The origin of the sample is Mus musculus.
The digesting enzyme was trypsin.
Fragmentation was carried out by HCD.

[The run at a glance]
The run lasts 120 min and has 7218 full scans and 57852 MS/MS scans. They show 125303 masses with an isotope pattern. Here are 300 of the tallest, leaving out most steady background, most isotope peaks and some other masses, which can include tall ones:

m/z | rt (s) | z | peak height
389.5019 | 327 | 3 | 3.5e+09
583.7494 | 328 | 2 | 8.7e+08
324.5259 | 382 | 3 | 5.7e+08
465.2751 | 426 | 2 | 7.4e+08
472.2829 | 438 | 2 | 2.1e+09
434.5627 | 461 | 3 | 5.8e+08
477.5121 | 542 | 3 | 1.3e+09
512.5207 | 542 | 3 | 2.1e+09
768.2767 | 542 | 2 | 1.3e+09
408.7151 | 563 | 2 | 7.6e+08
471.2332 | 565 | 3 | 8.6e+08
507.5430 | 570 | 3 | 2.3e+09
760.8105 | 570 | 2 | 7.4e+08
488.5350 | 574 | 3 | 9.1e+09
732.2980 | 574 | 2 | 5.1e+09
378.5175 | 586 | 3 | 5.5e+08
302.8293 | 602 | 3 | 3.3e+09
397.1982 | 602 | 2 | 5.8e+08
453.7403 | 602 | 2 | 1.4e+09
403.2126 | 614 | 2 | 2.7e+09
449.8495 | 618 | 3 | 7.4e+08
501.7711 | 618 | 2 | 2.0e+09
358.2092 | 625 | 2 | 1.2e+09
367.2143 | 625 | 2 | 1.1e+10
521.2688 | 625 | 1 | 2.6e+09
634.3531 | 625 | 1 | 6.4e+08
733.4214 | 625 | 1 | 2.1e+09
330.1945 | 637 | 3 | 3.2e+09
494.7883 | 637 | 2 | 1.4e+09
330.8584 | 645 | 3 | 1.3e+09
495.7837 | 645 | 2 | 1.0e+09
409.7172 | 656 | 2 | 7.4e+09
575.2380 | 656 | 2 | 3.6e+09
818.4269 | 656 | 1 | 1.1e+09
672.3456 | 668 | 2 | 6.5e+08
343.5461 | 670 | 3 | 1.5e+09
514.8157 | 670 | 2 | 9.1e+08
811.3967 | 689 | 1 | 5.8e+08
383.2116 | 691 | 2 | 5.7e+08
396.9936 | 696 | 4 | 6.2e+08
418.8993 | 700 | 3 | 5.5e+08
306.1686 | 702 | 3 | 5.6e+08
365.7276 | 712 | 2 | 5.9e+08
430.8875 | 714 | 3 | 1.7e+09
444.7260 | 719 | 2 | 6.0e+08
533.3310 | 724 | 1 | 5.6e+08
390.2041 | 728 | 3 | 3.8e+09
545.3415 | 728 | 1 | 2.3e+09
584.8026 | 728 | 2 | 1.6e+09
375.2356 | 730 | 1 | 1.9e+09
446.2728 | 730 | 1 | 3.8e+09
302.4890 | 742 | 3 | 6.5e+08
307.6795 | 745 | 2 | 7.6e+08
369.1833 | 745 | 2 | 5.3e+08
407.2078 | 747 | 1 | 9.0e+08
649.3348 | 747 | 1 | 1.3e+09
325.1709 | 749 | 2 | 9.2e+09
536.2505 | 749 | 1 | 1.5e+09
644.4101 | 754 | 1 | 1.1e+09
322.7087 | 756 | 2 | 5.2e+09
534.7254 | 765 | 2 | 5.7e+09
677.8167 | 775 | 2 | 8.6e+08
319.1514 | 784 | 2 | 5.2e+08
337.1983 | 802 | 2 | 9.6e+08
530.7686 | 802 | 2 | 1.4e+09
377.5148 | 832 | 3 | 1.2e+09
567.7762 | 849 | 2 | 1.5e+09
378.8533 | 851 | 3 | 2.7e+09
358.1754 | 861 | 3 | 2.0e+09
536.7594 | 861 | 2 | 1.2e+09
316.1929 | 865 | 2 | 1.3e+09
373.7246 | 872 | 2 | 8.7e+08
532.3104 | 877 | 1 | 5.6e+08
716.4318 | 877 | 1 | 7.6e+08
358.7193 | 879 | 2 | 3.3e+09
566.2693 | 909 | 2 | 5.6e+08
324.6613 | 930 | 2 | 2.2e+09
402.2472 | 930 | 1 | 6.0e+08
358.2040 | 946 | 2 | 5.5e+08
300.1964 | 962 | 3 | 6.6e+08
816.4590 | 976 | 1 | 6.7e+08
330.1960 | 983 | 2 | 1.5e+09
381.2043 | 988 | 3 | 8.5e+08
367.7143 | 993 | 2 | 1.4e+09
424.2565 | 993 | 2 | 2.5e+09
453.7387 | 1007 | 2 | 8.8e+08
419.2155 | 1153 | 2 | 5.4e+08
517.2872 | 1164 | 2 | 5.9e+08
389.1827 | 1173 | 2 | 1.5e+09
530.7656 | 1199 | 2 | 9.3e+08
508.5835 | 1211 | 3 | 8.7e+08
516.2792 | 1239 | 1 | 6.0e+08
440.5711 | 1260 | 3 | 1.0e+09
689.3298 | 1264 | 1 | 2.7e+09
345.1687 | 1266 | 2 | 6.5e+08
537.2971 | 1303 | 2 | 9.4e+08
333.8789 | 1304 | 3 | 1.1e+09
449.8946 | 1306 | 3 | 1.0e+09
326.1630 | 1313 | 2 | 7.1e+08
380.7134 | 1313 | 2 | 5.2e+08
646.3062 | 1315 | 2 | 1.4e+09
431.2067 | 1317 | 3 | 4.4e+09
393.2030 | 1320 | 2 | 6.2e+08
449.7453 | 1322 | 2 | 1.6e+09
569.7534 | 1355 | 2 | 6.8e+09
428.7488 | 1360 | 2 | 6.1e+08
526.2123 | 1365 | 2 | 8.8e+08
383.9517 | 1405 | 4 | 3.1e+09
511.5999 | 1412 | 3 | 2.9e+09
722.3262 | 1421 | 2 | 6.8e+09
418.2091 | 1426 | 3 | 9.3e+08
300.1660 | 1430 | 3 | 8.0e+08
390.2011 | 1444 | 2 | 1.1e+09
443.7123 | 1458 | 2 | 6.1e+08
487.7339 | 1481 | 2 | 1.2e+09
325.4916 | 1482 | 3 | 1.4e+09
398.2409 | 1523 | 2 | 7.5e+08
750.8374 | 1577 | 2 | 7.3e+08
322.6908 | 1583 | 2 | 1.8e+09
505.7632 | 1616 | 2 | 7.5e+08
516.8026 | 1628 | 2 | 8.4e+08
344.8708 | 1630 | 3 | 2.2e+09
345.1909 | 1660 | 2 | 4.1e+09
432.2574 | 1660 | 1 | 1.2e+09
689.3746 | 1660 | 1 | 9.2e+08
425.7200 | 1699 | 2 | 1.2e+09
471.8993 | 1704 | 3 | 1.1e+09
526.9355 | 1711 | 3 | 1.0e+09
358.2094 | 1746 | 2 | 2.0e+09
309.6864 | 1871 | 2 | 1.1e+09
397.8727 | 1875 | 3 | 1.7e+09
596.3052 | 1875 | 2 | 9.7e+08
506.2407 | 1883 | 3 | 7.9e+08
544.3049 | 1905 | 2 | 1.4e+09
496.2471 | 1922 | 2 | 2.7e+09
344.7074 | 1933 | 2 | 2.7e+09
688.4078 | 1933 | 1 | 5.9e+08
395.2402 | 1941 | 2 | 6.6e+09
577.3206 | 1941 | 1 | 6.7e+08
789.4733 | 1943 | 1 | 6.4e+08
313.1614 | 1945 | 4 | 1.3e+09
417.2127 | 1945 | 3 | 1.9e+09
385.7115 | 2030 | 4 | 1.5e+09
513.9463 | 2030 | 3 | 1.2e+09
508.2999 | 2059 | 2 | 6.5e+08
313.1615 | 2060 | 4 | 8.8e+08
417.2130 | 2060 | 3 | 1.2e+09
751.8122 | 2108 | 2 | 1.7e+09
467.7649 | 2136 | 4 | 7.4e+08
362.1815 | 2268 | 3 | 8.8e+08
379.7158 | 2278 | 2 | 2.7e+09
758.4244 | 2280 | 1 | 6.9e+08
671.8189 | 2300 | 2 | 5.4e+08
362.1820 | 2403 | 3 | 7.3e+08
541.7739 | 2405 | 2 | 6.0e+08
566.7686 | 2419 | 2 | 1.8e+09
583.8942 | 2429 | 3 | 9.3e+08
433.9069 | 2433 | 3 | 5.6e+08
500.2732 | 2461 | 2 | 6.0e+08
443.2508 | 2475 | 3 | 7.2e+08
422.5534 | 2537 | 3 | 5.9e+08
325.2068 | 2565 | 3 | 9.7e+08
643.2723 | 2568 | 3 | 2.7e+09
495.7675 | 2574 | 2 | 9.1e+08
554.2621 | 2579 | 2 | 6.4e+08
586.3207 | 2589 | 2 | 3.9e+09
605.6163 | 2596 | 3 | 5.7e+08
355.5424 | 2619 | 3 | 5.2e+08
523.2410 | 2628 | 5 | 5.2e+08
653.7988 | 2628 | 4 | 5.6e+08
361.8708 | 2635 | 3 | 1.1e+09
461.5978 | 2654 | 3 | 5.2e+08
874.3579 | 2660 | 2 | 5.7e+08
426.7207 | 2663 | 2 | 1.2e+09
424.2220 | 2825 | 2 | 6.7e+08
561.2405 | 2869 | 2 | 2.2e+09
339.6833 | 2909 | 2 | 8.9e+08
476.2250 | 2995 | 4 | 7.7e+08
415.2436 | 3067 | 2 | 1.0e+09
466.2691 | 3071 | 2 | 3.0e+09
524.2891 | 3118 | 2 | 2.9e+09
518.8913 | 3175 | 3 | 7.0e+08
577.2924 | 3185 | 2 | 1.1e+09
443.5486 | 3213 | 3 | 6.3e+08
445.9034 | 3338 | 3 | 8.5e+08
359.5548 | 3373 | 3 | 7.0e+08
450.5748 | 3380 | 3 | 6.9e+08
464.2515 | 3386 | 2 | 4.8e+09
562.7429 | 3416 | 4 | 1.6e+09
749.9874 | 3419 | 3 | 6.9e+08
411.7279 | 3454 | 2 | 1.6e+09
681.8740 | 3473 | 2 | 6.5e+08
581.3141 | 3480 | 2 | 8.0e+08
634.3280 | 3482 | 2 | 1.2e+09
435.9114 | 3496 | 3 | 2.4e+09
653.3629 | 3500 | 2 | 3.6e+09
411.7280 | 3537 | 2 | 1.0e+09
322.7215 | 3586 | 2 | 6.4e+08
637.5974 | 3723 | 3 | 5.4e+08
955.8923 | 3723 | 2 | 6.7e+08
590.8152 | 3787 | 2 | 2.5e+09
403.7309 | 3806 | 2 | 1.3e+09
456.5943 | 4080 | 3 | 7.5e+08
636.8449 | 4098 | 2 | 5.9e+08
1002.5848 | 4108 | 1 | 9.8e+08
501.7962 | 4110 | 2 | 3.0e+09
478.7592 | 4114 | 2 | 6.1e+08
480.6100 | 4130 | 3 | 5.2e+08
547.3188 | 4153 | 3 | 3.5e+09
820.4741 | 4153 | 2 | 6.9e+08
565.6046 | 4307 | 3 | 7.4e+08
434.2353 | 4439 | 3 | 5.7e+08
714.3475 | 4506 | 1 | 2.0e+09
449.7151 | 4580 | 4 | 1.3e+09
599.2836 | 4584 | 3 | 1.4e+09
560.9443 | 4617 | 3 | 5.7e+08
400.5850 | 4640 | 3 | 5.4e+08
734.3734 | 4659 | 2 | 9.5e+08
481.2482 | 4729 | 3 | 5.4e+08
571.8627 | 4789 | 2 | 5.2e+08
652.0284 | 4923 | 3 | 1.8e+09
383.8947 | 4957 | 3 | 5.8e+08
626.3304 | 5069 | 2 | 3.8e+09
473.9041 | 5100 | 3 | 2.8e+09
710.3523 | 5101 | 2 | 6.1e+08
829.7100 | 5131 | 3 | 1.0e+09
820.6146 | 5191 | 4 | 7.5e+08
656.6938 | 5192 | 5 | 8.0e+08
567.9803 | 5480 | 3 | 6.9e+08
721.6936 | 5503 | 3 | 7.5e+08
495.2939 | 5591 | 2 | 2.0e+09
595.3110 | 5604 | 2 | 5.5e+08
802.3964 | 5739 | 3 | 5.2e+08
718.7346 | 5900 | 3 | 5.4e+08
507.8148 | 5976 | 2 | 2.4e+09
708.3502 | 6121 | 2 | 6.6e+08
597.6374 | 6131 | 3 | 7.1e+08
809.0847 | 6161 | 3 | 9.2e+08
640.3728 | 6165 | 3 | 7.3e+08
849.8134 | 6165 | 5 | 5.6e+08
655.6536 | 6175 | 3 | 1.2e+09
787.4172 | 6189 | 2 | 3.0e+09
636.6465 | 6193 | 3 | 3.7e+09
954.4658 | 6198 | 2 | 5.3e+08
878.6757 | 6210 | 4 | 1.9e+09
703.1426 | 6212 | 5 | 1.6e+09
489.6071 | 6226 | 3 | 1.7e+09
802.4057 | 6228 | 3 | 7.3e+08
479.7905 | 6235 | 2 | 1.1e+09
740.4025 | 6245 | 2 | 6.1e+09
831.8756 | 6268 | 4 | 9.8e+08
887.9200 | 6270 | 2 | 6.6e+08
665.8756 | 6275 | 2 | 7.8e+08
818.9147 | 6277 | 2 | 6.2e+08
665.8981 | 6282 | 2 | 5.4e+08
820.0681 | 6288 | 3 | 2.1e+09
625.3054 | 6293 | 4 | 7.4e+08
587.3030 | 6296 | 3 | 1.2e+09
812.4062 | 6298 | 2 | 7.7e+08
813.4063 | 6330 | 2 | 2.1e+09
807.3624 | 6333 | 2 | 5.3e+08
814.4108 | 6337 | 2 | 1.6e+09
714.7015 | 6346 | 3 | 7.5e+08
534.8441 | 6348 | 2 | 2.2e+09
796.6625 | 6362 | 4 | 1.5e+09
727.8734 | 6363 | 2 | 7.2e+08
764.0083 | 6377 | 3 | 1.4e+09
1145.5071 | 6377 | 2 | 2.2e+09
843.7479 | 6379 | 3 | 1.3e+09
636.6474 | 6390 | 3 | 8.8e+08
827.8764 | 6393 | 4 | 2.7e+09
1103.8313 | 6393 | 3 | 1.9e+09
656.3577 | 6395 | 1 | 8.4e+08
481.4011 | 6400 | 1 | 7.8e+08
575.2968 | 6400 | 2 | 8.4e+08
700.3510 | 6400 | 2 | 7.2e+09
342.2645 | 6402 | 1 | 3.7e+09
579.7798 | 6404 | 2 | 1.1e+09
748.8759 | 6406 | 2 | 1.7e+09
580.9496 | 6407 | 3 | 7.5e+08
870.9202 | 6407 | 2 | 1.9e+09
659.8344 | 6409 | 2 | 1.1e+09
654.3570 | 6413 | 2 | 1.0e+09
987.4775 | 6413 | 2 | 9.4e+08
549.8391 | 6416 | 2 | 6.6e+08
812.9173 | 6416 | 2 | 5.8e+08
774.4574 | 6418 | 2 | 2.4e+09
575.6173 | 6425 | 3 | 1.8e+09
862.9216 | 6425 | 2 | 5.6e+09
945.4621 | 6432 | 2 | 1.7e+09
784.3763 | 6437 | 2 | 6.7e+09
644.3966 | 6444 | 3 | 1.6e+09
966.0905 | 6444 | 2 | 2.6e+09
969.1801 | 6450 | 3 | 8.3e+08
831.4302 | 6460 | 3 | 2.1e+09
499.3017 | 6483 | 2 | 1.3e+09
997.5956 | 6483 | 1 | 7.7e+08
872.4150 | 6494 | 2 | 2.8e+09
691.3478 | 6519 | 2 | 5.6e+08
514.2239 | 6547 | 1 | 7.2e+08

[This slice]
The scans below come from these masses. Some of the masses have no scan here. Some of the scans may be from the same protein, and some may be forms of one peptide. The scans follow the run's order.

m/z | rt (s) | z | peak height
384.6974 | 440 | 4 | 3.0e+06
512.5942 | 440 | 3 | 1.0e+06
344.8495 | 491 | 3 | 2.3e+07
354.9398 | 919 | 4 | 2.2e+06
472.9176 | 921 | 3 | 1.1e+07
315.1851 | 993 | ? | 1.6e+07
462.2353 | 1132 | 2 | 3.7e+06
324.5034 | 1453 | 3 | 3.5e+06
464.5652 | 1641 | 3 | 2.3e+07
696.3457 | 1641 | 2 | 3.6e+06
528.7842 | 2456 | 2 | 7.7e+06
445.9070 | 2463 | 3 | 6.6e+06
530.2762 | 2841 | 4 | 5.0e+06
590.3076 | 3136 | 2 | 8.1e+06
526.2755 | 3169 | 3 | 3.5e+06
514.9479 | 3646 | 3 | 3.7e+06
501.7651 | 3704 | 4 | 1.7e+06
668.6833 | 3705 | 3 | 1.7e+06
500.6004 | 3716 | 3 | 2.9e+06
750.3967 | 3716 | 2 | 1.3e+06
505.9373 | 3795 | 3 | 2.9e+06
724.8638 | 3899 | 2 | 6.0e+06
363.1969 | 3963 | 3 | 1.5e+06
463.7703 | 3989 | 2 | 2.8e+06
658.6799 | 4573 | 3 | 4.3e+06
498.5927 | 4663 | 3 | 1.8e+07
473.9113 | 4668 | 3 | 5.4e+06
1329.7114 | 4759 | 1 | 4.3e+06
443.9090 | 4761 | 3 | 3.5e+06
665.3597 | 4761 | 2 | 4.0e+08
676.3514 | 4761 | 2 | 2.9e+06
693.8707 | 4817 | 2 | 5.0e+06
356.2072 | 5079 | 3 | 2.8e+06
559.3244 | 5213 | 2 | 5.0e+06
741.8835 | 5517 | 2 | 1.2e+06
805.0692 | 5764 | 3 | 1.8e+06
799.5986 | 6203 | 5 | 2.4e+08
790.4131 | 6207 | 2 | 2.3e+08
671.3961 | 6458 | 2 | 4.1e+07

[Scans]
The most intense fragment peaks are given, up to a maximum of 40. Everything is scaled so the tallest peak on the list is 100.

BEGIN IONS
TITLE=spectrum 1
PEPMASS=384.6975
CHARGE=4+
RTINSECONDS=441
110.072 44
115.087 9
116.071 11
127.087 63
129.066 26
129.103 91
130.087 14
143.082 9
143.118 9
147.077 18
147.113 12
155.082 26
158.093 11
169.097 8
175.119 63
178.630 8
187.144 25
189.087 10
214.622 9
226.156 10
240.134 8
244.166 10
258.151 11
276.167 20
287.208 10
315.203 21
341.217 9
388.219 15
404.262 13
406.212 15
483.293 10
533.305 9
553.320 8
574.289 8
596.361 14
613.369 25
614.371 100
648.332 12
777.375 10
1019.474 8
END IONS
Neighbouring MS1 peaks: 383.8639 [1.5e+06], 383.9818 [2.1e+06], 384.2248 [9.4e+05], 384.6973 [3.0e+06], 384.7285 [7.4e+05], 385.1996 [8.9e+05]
Ions assigned: {"y1": 175.119, "y2": 276.167, "a2": 147.077, "y3": 404.262, "y5": 648.332, "y1-NH3": 158.093, "y6": 777.375, "y4": 533.305, "y8": 1019.474, "y9 2+": 574.289}
Sequences that fit:
  SSTLKNQEDEKTR	0.99

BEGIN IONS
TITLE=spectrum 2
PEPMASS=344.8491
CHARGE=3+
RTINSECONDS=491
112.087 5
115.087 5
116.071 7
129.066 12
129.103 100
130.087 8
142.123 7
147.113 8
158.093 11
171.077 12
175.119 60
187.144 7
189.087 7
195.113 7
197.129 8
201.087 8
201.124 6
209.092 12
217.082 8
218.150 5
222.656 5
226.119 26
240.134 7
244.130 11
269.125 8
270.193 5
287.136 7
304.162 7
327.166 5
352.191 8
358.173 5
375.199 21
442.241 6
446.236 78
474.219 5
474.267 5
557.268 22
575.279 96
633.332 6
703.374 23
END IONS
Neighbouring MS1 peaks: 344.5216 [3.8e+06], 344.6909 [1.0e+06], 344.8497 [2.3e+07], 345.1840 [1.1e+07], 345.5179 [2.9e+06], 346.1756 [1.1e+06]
Ions assigned: {"y5": 575.279, "y4": 446.236, "y1": 175.119, "y6": 703.374, "y5-H2O": 557.268, "y3": 375.199, "int(DK)": 244.130, "y1-NH3": 158.093, "b2-H2O": 197.129, "y6 2+": 352.191, "int(EA)": 201.087, "int(TD)": 217.082, "y2": 304.162, "y2-NH3": 287.136, "a2": 187.144, "int(TD-CO)": 189.087, "imm(R-NH3)": 112.087, "int(TDKE)": 474.219, "y3-NH3": 358.173}
Sequences that fit:
  ITDKEAAER	0.99

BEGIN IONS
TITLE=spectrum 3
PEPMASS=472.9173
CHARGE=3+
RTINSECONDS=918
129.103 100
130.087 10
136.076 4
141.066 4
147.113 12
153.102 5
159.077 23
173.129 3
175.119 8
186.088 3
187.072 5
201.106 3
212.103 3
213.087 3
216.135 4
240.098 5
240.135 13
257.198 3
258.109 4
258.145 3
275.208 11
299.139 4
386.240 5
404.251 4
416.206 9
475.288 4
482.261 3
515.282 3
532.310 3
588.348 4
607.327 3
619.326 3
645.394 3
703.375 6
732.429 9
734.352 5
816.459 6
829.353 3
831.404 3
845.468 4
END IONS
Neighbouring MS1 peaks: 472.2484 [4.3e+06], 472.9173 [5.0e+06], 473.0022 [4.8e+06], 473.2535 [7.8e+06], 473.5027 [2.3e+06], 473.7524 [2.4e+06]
Ions assigned: {"y1-H2O": 129.103, "a2": 159.077, "y1": 147.113, "y2": 275.208, "y1-NH3": 130.087, "b2": 187.072, "y3-H2O": 386.240, "y4": 475.288, "y7": 845.468, "y3": 404.251, "y10-NH3 2+": 607.327, "y2-H2O": 257.198}
Sequences that fit:
  DAQEKLEQAEKK	0.99

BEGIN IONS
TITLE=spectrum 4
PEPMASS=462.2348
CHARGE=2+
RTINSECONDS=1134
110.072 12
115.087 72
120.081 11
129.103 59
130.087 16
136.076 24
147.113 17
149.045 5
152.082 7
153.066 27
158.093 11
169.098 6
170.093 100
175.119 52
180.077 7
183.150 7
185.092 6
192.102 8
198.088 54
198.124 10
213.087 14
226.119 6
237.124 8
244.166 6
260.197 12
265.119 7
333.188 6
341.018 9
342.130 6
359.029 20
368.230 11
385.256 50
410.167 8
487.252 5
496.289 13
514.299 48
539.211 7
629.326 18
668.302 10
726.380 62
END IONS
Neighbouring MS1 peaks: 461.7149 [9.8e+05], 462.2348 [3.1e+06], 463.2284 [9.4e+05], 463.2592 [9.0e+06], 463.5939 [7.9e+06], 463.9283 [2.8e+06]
Ions assigned: {"a2": 170.093, "y6": 726.380, "b2": 198.088, "y1": 175.119, "y3": 385.256, "y4": 514.299, "y5": 629.326, "int(PD)": 213.087, "y4-H2O": 496.289, "y1-NH3": 158.093, "y3-NH3": 368.230, "b4": 410.167, "b2-H2O": 180.077, "b5": 539.211, "int(PD-CO)": 185.092, "int(PDE)": 342.130}
Sequences that fit:
  QS(-h2o)PDEPLR	0.90

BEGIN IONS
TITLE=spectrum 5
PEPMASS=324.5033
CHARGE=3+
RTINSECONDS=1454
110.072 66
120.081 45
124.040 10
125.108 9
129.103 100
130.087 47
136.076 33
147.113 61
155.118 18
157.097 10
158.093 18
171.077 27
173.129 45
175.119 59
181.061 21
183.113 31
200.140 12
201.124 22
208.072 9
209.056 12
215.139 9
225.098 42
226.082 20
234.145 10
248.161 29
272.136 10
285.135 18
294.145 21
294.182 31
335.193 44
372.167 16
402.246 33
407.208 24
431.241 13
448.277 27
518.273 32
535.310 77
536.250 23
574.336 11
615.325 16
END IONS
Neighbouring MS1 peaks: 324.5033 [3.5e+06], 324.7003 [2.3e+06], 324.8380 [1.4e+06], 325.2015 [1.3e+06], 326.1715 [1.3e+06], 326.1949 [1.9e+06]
Ions assigned: {"y1-H2O": 129.103, "imm(H)": 110.072, "y1": 147.113, "y1-NH3": 130.087, "imm(F)": 120.081, "y4": 518.273, "y2": 294.182, "b2-H2O": 226.082, "int(SHF)": 372.167, "y5": 615.325, "y3": 431.241}
Sequences that fit:
  ENLPSHFK	0.99

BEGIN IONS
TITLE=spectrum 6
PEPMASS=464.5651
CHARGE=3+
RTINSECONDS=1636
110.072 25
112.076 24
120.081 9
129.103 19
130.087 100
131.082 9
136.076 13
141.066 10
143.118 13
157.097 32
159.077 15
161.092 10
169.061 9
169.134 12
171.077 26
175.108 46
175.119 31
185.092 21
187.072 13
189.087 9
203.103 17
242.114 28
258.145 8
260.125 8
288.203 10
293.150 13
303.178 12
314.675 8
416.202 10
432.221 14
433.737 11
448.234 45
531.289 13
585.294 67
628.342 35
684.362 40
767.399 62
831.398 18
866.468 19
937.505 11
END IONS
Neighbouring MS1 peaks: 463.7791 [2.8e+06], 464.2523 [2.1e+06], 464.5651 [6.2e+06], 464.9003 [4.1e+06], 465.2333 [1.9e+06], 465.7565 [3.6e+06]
Ions assigned: {"y4": 585.294, "y6-CH4SO": 767.399, "a2": 175.108, "y3": 448.234, "y5": 684.362, "y1": 175.119, "int(TSA-H2O)": 242.114, "imm(H)": 110.072, "b2-H2O": 185.092, "y7-CH4SO": 866.468, "y6": 831.398, "b2": 203.103, "y4 2+": 293.150, "y8-CH4SO": 937.505, "y6 2+": 416.202, "y2": 288.203, "int(TSA)": 260.125, "int(SAV)": 258.145}
Sequences that fit:
  TTTSAVM(ox)VHC(cam)LR	0.99

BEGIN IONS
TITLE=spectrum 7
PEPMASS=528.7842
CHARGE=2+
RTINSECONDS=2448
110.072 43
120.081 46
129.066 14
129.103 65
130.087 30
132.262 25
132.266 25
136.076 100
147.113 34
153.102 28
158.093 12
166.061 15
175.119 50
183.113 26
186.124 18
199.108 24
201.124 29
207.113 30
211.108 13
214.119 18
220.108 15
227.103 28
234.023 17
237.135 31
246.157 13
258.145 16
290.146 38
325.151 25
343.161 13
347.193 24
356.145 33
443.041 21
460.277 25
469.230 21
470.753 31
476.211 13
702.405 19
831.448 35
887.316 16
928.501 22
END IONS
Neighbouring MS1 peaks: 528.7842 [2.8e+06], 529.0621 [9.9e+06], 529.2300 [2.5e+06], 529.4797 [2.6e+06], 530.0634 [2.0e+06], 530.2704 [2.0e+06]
Ions assigned: {"y1-H2O": 129.103, "y7": 831.448, "y1": 147.113, "int(PEE)": 356.145, "y1-NH3": 130.087, "y4": 460.277, "y3": 347.193, "y8": 928.501, "int(PEEI)": 469.230, "y6": 702.405, "y2-H2O": 258.145, "b1": 129.066}
Sequences that fit:
  (cam)-APEEILAEK	0.90

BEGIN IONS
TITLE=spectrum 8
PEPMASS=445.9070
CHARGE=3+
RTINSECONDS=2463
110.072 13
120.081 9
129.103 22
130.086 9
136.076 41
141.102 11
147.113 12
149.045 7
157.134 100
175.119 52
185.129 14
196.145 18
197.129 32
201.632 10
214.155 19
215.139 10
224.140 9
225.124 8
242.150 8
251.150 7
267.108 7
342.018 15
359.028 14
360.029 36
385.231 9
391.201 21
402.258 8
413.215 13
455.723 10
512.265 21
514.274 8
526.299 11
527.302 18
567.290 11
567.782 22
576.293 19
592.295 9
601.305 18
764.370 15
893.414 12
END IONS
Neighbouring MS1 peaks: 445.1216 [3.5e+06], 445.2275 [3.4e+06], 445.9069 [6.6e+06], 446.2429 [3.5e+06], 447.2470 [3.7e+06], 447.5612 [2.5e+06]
Ions assigned: {"a2": 157.134, "y1": 175.119, "imm(Y)": 136.076, "y9-NH3 2+": 567.782, "y6 2+": 391.201, "y8 2+": 512.265, "y9 2+": 576.293, "int(IQ-CO)": 214.155, "y5-NH3": 601.305, "y6-NH3": 764.370, "b2": 185.129, "y7-NH3": 893.414, "y9-H2O 2+": 567.290, "y3 2+": 201.632, "y7 2+": 455.723, "y3-NH3": 385.231, "int(IQ)": 242.150, "y3": 402.258, "y4-NH3": 514.274}
Sequences that fit:
  AIQLEYSEARR	0.99

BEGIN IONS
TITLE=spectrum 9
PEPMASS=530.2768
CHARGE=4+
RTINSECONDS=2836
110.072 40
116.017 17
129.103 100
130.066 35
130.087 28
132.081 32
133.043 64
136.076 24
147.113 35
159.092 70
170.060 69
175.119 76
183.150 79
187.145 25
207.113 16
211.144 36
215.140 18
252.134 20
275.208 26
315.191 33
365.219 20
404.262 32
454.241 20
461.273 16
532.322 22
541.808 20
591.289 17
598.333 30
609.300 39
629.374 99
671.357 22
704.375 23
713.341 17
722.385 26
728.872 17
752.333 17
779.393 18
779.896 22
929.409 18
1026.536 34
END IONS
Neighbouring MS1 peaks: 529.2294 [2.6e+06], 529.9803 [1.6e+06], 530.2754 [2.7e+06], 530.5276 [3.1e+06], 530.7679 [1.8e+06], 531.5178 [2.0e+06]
Ions assigned: {"y1-H2O": 129.103, "imm(C(cam))": 133.043, "imm(H)": 110.072, "b6": 609.300, "y1": 147.113, "y10": 1026.536, "y5": 598.333, "y1-NH3": 130.087, "b7": 722.385, "y2": 275.208, "b7-H2O": 704.375, "int(PPGL)": 365.219, "int(PPG)": 252.134, "b6-H2O": 591.289, "y4": 461.273}
Sequences that fit:
  QQTPPGLC(cam)PLAGNSVHADKK	0.90

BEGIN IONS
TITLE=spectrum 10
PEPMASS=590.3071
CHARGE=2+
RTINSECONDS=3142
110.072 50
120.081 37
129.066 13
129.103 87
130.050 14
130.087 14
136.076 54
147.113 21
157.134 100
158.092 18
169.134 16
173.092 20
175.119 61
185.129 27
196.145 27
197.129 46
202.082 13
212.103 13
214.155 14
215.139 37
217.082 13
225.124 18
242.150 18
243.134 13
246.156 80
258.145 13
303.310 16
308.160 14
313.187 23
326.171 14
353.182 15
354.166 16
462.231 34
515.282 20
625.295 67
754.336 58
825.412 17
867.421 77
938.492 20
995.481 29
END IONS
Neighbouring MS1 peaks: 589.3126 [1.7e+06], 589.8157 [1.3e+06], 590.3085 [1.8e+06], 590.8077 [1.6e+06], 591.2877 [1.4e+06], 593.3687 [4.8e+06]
Against scan 8, this peptide measures about 156.10 Da lighter. Shared peaks include that scan's b2 and y1. Shifted by that mass: that scan's y3 to 246.156 (y2 here).
Ions assigned: {"a2": 157.134, "y2": 246.156, "y7": 867.421, "y5": 625.295, "y1": 175.119, "y6": 754.336, "imm(Y)": 136.076, "int(LE-CO)": 215.139, "y4": 462.231, "y8": 995.481, "b2": 185.129, "b3": 313.187, "int(LE-H2O)": 225.124, "int(IQ)": 242.150, "y1-NH3": 158.092, "int(IQ-CO)": 214.155, "int(SE)": 217.082, "int(LE)": 243.134}
Sequences that fit:
  AIQLEYSEAR	0.99

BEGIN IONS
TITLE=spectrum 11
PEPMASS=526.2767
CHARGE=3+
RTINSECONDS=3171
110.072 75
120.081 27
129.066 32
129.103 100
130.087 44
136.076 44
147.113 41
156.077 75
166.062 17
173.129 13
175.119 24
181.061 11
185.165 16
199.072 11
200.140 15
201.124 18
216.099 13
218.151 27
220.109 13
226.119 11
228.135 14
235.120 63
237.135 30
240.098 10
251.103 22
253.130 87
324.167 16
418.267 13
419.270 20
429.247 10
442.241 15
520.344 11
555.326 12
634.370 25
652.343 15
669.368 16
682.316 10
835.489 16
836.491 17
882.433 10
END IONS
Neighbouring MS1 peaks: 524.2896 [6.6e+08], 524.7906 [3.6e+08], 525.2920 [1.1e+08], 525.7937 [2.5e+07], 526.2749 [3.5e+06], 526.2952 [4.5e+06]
Ions assigned: {"y2": 253.130, "imm(H)": 110.072, "y1": 156.077, "y2-H2O": 235.120, "y3": 324.167, "b6": 669.368, "b4": 442.241, "b6-NH3": 652.343, "b5": 555.326, "b2-NH3": 226.119}
Sequences that fit:
  KNAQLNIEQDVAPH	0.90

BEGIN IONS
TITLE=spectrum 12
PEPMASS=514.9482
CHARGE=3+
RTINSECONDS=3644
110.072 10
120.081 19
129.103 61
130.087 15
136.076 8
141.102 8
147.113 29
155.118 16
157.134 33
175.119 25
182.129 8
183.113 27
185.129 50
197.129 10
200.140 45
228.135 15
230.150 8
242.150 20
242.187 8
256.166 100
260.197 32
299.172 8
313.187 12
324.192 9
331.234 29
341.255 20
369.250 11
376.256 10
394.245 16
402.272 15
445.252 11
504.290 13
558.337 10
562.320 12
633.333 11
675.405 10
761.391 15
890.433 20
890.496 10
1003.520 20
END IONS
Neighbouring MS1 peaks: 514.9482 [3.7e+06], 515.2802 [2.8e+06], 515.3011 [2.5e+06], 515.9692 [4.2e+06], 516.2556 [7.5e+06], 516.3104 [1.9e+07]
Ions assigned: {"a2": 200.140, "y1": 175.119, "y8": 1003.520, "y7": 890.433, "b4-H2O": 394.245, "y6": 761.391, "b2": 228.135, "y4": 504.290, "int(ALQ)": 313.187, "y5": 633.333, "b3": 299.172}
Sequences that fit:
  NLALQLEQESNKR	0.99

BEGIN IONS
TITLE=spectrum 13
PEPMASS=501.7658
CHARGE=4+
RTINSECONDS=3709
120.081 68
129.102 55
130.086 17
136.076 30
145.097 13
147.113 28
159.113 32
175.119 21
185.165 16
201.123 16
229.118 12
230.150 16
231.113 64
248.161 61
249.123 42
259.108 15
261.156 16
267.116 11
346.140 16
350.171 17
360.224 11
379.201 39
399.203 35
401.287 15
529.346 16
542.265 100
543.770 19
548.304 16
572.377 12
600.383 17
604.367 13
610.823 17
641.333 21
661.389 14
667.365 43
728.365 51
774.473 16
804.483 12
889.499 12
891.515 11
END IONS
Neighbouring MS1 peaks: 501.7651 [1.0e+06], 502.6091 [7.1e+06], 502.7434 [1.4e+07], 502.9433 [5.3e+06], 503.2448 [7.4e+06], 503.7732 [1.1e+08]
Ions assigned: {"imm(F)": 120.081, "y1-H2O": 129.102, "y1": 147.113, "b9 2+": 543.770, "y1-NH3": 130.086, "y2": 261.156, "y4 2+": 230.150, "y5": 572.377, "y3": 360.224}
Sequences that fit:
  RFDAERPVDC(cam)SVIVVNK	0.90

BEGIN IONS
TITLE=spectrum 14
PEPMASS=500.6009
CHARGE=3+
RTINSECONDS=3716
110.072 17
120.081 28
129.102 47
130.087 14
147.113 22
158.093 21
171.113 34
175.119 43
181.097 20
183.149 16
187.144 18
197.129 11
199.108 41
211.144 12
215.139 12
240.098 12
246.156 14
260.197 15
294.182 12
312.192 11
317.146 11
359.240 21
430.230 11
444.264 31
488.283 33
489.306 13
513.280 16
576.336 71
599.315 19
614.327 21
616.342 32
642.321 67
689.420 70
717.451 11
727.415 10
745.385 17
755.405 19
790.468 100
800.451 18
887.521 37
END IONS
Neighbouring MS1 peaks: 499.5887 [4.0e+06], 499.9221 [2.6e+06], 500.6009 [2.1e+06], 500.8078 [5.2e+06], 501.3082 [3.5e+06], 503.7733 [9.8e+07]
Ions assigned: {"b5": 642.321, "y1": 175.119, "y4": 488.283, "y5": 616.342, "a5": 614.327, "y1-NH3": 158.093, "y3": 359.240, "b6": 755.405, "y5-NH3": 599.315, "y6": 745.385, "b4": 513.280, "y2": 246.156, "a6": 727.415}
Sequences that fit:
  QRVEELEQELAR	0.99
Looks chimeric with: IPTISTQLK (2+, m/z 500.81): y1 147.113, b2 211.144, y2 260.197, b3 312.192, y4 489.306, y5 576.336, y6 689.420, y7 790.468, y8 887.521

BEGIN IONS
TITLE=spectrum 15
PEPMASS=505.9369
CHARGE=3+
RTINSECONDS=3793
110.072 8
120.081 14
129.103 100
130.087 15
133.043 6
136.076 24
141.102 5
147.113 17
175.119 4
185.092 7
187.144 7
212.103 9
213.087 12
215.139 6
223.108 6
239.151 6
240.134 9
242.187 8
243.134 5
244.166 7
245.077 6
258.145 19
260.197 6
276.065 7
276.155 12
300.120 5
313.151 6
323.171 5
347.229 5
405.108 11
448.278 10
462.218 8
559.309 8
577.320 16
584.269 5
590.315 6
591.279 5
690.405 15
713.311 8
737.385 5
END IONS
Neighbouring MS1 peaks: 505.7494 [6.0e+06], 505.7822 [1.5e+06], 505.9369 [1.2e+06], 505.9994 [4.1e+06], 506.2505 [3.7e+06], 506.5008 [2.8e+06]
Ions assigned: {"y1-H2O": 129.103, "y1": 147.113, "y5": 577.320, "y6": 690.405, "y1-NH3": 130.087, "b2-H2O 2+": 120.081, "y4": 448.278, "b2-NH3": 240.134, "y5-H2O": 559.309, "b6": 713.311, "y2-H2O": 242.187, "b2-H2O": 239.151, "y2": 260.197, "b3-NH3": 323.171, "y3": 347.229, "b5": 584.269}
Sequences that fit:
  QKT(-h2o)EDELLETSLK	0.65
  QKTED(-h2o)ELLETSLK	0.10
  QKTE(-h2o)DELLETSLK	0.05
  QKTEDE(-h2o)LLETSLK	0.05
The fragments leave the site open.

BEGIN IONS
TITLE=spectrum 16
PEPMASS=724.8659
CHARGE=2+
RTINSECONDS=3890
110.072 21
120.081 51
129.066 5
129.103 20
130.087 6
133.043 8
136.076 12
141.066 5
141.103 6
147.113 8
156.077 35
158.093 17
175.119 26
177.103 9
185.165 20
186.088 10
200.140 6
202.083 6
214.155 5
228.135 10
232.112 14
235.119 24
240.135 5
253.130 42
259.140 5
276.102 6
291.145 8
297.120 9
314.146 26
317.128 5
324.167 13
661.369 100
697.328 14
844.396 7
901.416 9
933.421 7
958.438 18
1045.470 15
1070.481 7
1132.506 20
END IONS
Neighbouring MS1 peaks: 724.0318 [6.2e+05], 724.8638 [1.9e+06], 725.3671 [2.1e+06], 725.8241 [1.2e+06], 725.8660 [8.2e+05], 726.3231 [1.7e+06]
Against scan 11, this peptide measures about 128.09 Da lighter. The peaks in common include scan 11's y1, y2 and y3. Moved by the same mass: that scan's b4 to 314.146 (b3 here).
Ions assigned: {"y2": 253.130, "y1": 156.077, "b3": 314.146, "y2-H2O": 235.119, "imm(H)": 110.072, "a2": 158.093, "y3": 324.167, "b2": 186.088, "b3-NH3": 297.120}
Sequences that fit:
  NAQLNIEQDVAPH	0.90

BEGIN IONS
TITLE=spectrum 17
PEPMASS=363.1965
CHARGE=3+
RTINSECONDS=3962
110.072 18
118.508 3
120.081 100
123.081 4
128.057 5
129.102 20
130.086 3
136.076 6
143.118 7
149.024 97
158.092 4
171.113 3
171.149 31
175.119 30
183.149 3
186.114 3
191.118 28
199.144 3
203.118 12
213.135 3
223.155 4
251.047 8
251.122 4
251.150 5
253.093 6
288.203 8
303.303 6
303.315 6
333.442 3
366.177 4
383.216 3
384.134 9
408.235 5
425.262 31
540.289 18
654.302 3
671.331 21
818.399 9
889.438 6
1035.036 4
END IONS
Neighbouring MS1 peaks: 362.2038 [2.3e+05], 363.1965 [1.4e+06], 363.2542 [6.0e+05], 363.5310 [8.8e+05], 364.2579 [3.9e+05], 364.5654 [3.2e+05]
Ions assigned: {"imm(F)": 120.081, "y3": 425.262, "a2": 171.149, "y1": 175.119, "y5": 671.331, "y4": 540.289, "imm(H)": 110.072, "y6": 818.399, "int(MDH)": 384.134, "y2": 288.203, "int(VA-CO)": 143.118, "int(DH)": 253.093, "y7": 889.438, "int(HI)": 251.150, "y3-NH3": 408.235, "int(HI-CO)": 223.155, "int(DHI)": 366.177, "y1-NH3": 158.092, "b2": 199.144, "y5-NH3": 654.302, "y3 2+": 213.135, "int(VA)": 171.113}
Sequences that fit:
  VVAFMDHIR	0.99

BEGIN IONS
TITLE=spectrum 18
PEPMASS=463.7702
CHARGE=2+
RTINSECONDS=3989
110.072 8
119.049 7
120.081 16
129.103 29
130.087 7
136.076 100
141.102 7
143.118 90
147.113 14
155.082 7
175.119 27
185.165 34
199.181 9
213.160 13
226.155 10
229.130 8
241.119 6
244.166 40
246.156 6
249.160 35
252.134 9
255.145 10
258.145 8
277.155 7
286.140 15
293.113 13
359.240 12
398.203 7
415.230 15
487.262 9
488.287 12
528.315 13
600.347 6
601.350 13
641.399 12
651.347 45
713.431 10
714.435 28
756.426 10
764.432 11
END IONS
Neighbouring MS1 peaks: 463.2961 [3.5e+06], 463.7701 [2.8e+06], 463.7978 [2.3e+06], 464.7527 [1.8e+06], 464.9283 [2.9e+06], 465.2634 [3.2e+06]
Ions assigned: {"a1": 143.118, "y2": 244.166, "y1-H2O": 129.103, "y4": 415.230, "b2": 286.140, "y1": 147.113, "y5": 528.315, "y6": 641.399, "y2-H2O": 226.155, "y7": 756.426, "a2": 258.145, "y1-NH3": 130.087, "y4-NH3": 398.203}
Sequences that fit:
  (cam)-LDLLGNPK	0.85
  something else	0.15

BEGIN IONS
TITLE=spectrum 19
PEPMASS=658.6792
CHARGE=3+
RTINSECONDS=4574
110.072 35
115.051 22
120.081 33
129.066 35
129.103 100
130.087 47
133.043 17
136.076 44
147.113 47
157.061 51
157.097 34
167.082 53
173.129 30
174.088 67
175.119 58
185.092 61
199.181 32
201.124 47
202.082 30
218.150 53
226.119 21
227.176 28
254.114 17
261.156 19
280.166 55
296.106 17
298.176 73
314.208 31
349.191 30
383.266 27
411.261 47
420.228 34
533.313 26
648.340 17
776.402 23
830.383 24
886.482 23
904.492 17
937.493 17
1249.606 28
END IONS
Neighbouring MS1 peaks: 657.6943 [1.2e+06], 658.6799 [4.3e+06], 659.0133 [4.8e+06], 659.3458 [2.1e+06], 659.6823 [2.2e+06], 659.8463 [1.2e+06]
Ions assigned: {"y1-H2O": 129.103, "int(PSL)": 298.176, "a2": 174.088, "int(PSL-H2O)": 280.166, "y2": 218.150, "y1": 147.113, "int(PSLL)": 411.261, "y2-NH3": 201.124, "y1-NH3": 130.087, "y4": 420.228, "int(SLL)": 314.208, "b2": 202.082, "y3": 349.191, "y11": 1249.606, "y5": 533.313, "y8-H2O": 886.482, "y7": 776.402, "imm(C(cam))": 133.043, "y8": 904.492, "y6": 648.340}
Sequences that fit:
  NSPSLLIAC(cam)NKQDIAMAK	0.99

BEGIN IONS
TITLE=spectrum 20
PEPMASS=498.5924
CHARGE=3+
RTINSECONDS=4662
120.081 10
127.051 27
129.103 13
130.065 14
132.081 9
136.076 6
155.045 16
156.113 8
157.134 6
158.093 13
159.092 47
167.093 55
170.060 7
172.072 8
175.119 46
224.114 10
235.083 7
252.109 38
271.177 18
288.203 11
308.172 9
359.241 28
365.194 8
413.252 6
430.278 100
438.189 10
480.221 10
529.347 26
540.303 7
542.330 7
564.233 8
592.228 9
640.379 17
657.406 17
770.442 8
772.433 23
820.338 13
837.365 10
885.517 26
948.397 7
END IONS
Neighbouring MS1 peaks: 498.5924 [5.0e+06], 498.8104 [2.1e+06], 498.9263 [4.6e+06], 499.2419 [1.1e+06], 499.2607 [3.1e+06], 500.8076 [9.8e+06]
Ions assigned: {"y4": 430.278, "imm(W)": 159.092, "y1": 175.119, "int(GH(cam))": 252.109, "y3": 359.241, "y5": 529.347, "y8": 885.517, "y7": 772.433, "y2-NH3": 271.177, "y6-NH3": 640.379, "y6": 657.406, "b2-NH3": 155.045, "y1-NH3": 158.093, "b7-NH3": 820.338, "y2": 288.203, "int(GH(cam)LD)": 480.221, "b7": 837.365, "int(GH(cam)-CO)": 224.114, "int(WGH(cam))": 438.189, "b5-NH3": 592.228, "int(H(cam)L)": 308.172, "b2": 172.072, "int(GH(cam)L)": 365.194, "y9 2+": 540.303, "b8-NH3": 948.397, "y4-NH3": 413.252}
Sequences that fit:
  GNWGH(cam)LDQVAALR	0.70
  something else	0.30

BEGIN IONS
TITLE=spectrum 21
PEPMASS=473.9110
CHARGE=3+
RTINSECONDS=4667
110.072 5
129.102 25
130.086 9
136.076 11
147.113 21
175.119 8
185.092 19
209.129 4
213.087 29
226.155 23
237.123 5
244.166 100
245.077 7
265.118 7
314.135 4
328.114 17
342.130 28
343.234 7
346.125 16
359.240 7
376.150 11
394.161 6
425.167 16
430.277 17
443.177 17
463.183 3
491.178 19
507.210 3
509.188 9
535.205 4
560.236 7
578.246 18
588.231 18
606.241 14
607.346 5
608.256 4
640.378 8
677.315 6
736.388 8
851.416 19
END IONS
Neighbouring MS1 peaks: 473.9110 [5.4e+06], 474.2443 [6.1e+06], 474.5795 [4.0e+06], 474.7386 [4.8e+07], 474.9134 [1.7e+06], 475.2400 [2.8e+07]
Ions assigned: {"y4": 430.277, "y1": 175.119, "y6-NH3": 640.378, "y3": 359.240, "imm(H)": 110.072, "b5": 535.205, "a5": 507.210}
Sequences that fit:
  GN(-nh3)WGHLDQVAALR	0.30
  GNWGHLDQ(-nh3)VAALR	0.10
  something else	0.60
The fragments leave the site open.

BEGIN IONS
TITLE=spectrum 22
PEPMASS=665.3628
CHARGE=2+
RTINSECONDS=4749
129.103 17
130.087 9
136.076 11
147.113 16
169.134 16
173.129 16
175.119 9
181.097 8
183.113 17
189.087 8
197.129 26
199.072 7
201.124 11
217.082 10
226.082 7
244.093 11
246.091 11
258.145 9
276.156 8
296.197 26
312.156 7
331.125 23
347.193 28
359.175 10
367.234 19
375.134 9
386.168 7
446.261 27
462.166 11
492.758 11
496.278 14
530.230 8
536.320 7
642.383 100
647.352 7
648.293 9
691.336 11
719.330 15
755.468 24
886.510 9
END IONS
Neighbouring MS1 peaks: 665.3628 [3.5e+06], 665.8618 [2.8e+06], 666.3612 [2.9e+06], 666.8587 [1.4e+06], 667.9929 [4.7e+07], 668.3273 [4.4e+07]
Ions assigned: {"y6": 642.383, "y3": 347.193, "y4": 446.261, "int(PV)": 197.129, "int(PVV)": 296.197, "y7": 755.468, "int(SEN)": 331.125, "int(PVVA)": 367.234, "y1-H2O": 129.103, "b2-H2O": 183.113, "y1": 147.113, "a2": 173.129, "int(PV-CO)": 169.134, "int(PVVAE)": 496.278, "int(EN)": 244.093, "int(NM)": 246.091, "b2": 201.124, "int(SENM)": 462.166, "int(NMI)": 359.175, "int(SE)": 217.082, "int(ENM)": 375.134, "y2-H2O": 258.145, "y8": 886.510, "y1-NH3": 130.087, "y2": 276.156, "int(SE-CO)": 189.087, "int(EN-H2O)": 226.082, "int(SE-H2O)": 199.072, "b3-H2O": 312.156}
Sequences that fit:
  ISENMIPVVAEK	0.99

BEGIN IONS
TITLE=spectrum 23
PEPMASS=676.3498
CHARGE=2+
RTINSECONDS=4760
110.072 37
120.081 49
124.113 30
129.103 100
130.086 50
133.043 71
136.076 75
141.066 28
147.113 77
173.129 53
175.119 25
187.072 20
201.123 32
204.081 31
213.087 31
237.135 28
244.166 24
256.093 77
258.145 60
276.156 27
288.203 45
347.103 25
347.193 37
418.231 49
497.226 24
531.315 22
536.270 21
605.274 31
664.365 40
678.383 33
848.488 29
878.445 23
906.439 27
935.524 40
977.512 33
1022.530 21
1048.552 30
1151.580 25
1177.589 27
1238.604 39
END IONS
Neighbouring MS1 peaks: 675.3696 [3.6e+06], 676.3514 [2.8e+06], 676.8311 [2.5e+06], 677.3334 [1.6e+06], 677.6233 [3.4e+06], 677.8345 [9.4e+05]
Ions assigned: none
Sequences that fit: no peptide assigned

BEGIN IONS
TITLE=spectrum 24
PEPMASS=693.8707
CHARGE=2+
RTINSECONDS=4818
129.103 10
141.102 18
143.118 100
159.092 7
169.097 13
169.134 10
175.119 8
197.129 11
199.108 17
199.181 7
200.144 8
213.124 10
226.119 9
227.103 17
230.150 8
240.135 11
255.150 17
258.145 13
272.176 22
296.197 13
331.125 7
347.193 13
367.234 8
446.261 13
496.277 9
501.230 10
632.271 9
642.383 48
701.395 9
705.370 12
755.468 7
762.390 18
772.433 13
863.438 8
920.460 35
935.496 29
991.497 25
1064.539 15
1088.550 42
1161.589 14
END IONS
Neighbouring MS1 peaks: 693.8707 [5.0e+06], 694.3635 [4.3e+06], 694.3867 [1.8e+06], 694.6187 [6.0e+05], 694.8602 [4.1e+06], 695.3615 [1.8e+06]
Relative to scan 22, this peptide measures about 57.02 Da heavier. The peaks in common include that scan's y3, y4, y6 and y7. Shifted by that mass: scan 22's b2 to 258.145.
Ions assigned: {"a1": 143.118, "y6": 642.383, "y4": 446.261, "y3": 347.193, "b2": 258.145, "int(PVV)": 296.197, "b2-H2O": 240.135, "b4": 501.230, "y1-H2O": 129.103, "int(PVVAE)": 496.277, "b5": 632.271, "a2": 230.150, "int(PVVA)": 367.234, "int(SEN)": 331.125, "y7": 755.468}
Sequences that fit:
  (cam)-ISENMIPVVAEK	0.75
  something else	0.25

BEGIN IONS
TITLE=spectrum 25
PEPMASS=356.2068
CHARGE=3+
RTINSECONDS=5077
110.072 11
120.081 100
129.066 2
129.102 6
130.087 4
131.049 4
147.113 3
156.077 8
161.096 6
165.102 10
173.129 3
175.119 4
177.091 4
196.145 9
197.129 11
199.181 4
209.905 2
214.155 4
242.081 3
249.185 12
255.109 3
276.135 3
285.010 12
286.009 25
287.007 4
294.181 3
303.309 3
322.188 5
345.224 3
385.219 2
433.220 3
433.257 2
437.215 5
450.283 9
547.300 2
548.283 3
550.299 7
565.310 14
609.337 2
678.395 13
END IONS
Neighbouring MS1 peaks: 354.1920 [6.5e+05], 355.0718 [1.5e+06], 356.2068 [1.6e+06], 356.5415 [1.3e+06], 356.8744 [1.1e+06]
Ions assigned: {"imm(F)": 120.081, "y4": 565.310, "y5": 678.395, "y3": 450.283, "y1-H2O": 129.102, "y1-NH3": 130.087, "y1": 147.113, "y2": 294.181, "b2": 276.135, "y4-NH3": 548.283, "y4-H2O": 547.300, "int(LDR)": 385.219, "y3-NH3": 433.257}
Sequences that fit:
  FQLLDRFK	0.99

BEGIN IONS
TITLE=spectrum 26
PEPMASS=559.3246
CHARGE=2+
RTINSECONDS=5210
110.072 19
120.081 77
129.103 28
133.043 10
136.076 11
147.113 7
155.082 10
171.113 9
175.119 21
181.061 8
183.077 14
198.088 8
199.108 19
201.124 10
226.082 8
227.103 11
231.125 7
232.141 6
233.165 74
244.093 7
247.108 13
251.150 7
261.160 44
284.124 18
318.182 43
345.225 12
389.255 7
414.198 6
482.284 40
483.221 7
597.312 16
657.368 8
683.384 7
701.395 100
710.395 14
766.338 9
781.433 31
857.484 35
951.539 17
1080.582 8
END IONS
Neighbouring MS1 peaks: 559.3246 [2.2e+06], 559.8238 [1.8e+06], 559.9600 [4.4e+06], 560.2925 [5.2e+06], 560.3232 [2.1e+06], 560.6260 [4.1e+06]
Ions assigned: {"y6": 701.395, "imm(F)": 120.081, "a2": 233.165, "b2": 261.160, "b3": 318.182, "y8": 857.484, "y1": 175.119, "int(PT)": 199.108, "int(LG)": 171.113, "y6-H2O": 683.384}
Sequences that fit:
  FLGVPTTNLR	0.90
Looks chimeric with: QDLGSPEGIALDHLGR (3+, m/z 559.96): y2 232.141, b2 244.093, y3 345.225, b4 414.198, y4 482.284, y5 597.312, y6 710.395, y7 781.433, y9 951.539, y10 1080.582

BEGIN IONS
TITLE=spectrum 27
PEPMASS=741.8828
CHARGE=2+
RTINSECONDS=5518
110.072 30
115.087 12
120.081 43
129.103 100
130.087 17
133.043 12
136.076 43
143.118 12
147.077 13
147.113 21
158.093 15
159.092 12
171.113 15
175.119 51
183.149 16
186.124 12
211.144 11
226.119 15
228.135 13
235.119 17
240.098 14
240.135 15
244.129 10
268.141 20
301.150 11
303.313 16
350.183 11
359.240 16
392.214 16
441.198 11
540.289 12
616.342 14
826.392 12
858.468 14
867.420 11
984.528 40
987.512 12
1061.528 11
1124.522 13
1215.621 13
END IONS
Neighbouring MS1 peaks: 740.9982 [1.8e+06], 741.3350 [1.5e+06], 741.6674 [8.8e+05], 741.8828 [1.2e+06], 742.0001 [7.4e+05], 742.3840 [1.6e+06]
Relative to scan 14, the neutral mass is about 17.03 Da lighter. The peaks in common include that scan's y1, y3 and y5.
Ions assigned: {"y1": 175.119, "b2": 268.141, "y3": 359.240, "y1-NH3": 158.093, "y7": 858.468, "y5": 616.342, "y10": 1215.621, "b9": 1124.522, "y8": 987.512, "b7": 867.420, "b3-NH3": 350.183}
Sequences that fit:
  (pyro)-QRVEELEQELAR	0.99

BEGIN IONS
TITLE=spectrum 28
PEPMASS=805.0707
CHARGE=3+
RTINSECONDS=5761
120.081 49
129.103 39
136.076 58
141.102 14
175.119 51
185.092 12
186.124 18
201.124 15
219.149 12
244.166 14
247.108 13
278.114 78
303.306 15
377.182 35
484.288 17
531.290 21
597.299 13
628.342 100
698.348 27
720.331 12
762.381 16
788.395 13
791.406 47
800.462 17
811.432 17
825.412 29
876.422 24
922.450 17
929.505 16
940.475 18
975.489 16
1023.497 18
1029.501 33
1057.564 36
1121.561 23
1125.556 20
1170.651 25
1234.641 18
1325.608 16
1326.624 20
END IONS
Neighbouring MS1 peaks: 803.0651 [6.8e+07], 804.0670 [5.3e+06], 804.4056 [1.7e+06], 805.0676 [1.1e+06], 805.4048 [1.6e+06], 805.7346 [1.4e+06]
Ions assigned: {"y6": 628.342, "imm(Y)": 136.076, "y1": 175.119, "y7": 791.406, "b7": 876.422, "y5": 531.290, "y9": 1023.497, "y8": 922.450, "b8": 975.489, "b6": 762.381, "y13": 1325.608}
Sequences that fit:
  K(cam)DLYANNVLSGGTTMYPGIADR	0.55
  (cam)-KDLYANNVLSGGTTMYPGIADR	0.25
  KD(cam)LYANNVLSGGTTMYPGIADR	0.05
  something else	0.15
The fragments leave the site open.

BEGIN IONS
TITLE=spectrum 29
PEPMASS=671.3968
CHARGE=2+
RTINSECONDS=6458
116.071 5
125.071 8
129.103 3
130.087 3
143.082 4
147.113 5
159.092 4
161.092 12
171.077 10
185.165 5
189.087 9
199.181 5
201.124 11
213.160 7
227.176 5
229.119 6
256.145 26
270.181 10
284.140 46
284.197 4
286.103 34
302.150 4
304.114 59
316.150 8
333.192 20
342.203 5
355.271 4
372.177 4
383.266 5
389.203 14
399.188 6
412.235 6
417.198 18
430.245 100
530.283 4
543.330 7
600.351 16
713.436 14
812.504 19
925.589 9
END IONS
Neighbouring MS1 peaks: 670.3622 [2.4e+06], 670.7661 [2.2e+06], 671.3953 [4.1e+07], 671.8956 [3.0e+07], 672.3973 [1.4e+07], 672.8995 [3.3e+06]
Ions assigned: {"y3": 430.245, "b3": 304.114, "int(PW)": 284.140, "b3-H2O": 286.103, "int(PW-CO)": 256.145, "y2": 333.192, "y7": 812.504, "b4": 417.198, "y5": 600.351, "y6": 713.436, "a4": 389.203, "a2": 161.092, "int(DL-CO)": 201.124, "b2-H2O": 171.077, "int(VLG)": 270.181, "y8": 925.589, "b2": 189.087, "int(SDL)": 316.150, "y4": 543.330, "int(IV)": 213.160, "int(DL)": 229.119, "y3-H2O": 412.235, "b4-H2O": 399.188, "int(DLI)": 342.203, "y1": 147.113, "int(IV-CO)": 185.165, "int(LI-CO)": 199.181, "int(IVLG)": 383.266, "int(LI)": 227.176, "b5": 530.283, "imm(W)": 159.092, "int(LGL)": 284.197, "y1-H2O": 129.103, "y1-NH3": 130.087}
Sequences that fit:
  TSDLIVLGLPWK	0.99

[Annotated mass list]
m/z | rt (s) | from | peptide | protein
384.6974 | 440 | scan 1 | SSTLKNQEDEKTR | Ppig
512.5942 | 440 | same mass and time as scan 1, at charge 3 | SSTLKNQEDEKTR | Ppig
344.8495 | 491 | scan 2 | ITDKEAAER | Rprd1b
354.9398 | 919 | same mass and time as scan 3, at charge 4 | DAQEKLEQAEKK | Tpm2
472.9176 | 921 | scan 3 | DAQEKLEQAEKK | Tpm2
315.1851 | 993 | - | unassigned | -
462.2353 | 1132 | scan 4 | QS(-h2o)PDEPLR | Tardbp
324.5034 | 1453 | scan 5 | ENLPSHFK | Pip4k2c
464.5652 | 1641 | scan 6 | TTTSAVM(ox)VHC(cam)LR | Ces1d
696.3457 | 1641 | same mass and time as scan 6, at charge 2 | TTTSAVM(ox)VHC(cam)LR | Ces1d
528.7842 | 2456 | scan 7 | (cam)-APEEILAEK | Ces1d (or a close relative)
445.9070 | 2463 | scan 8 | AIQLEYSEARR | Psmd3
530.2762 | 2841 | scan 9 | QQTPPGLC(cam)PLAGNSVHADKK | Rexo2
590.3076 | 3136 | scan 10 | AIQLEYSEAR | Psmd3
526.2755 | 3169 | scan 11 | KNAQLNIEQDVAPH | Nampt
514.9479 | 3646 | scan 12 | NLALQLEQESNKR | Rock1
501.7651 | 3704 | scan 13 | RFDAERPVDC(cam)SVIVVNK | Ncoa5
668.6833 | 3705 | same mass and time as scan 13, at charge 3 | RFDAERPVDC(cam)SVIVVNK | Ncoa5
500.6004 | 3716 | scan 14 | QRVEELEQELAR | Uba5
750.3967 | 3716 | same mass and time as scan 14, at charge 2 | QRVEELEQELAR | Uba5
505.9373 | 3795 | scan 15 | QKT(-h2o)EDELLETSLK (site uncertain) | Ces1d
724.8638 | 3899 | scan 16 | NAQLNIEQDVAPH | Nampt
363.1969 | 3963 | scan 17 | VVAFMDHIR | Nr2f2 (or a close relative)
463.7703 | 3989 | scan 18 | (cam)-LDLLGNPK | Ces1d
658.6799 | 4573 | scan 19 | NSPSLLIAC(cam)NKQDIAMAK | Srprb
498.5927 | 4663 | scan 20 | GNWGH(cam)LDQVAALR (uncertain) | Ces1d, if the peptide is right
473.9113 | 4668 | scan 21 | GN(-nh3)WGHLDQVAALR (only a guess) | Ces1d, if the peptide is right
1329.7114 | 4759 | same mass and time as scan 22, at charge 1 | ISENMIPVVAEK | Ces1d
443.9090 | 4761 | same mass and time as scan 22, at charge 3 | ISENMIPVVAEK | Ces1d
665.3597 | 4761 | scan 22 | ISENMIPVVAEK | Ces1d
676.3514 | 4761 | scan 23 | unassigned | -
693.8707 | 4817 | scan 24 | (cam)-ISENMIPVVAEK (uncertain) | Ces1d, if the peptide is right
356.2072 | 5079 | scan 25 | FQLLDRFK | Srprb
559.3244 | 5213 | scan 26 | FLGVPTTNLR | Sts
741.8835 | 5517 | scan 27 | (pyro)-QRVEELEQELAR | Uba5
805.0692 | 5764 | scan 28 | K(cam)DLYANNVLSGGTTMYPGIADR (site uncertain) | Actc1 (or a close relative)
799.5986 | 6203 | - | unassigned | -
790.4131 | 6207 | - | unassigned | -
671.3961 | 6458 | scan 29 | TSDLIVLGLPWK | Tardbp

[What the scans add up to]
- Scans 4 and 29: 2 peptides of TAR DNA-binding protein 43 (Tardbp, Q921F2). These scans cover residues 103-114 and 182-189 of its 414 residues.
- Scans 6, 7, 15, 18 and 22: 5 peptides of Carboxylesterase 1D (Ces1d, Q8VCT4). These scans cover residues 275-299, 305-312, 330-338 and 389-400 of its 565 residues. 1 of the peptides could also come from a close relative. Scans 20, 21 and 24 may belong here too.
- Scans 8 and 10: 2 peptides of 26S proteasome non-ATPase regulatory subunit 3 (Psmd3, P14685). These scans cover residues 293-303 of its 530 residues.
- Scans 11 and 16: 2 peptides of Nicotinamide phosphoribosyltransferase (Nampt, Q99KQ4). These scans cover residues 478-491 of its 491 residues.
- Scans 19 and 25: 2 peptides of Signal recognition particle receptor subunit beta (Srprb, P47758). These scans cover residues 124-131 and 169-186 of its 269 residues.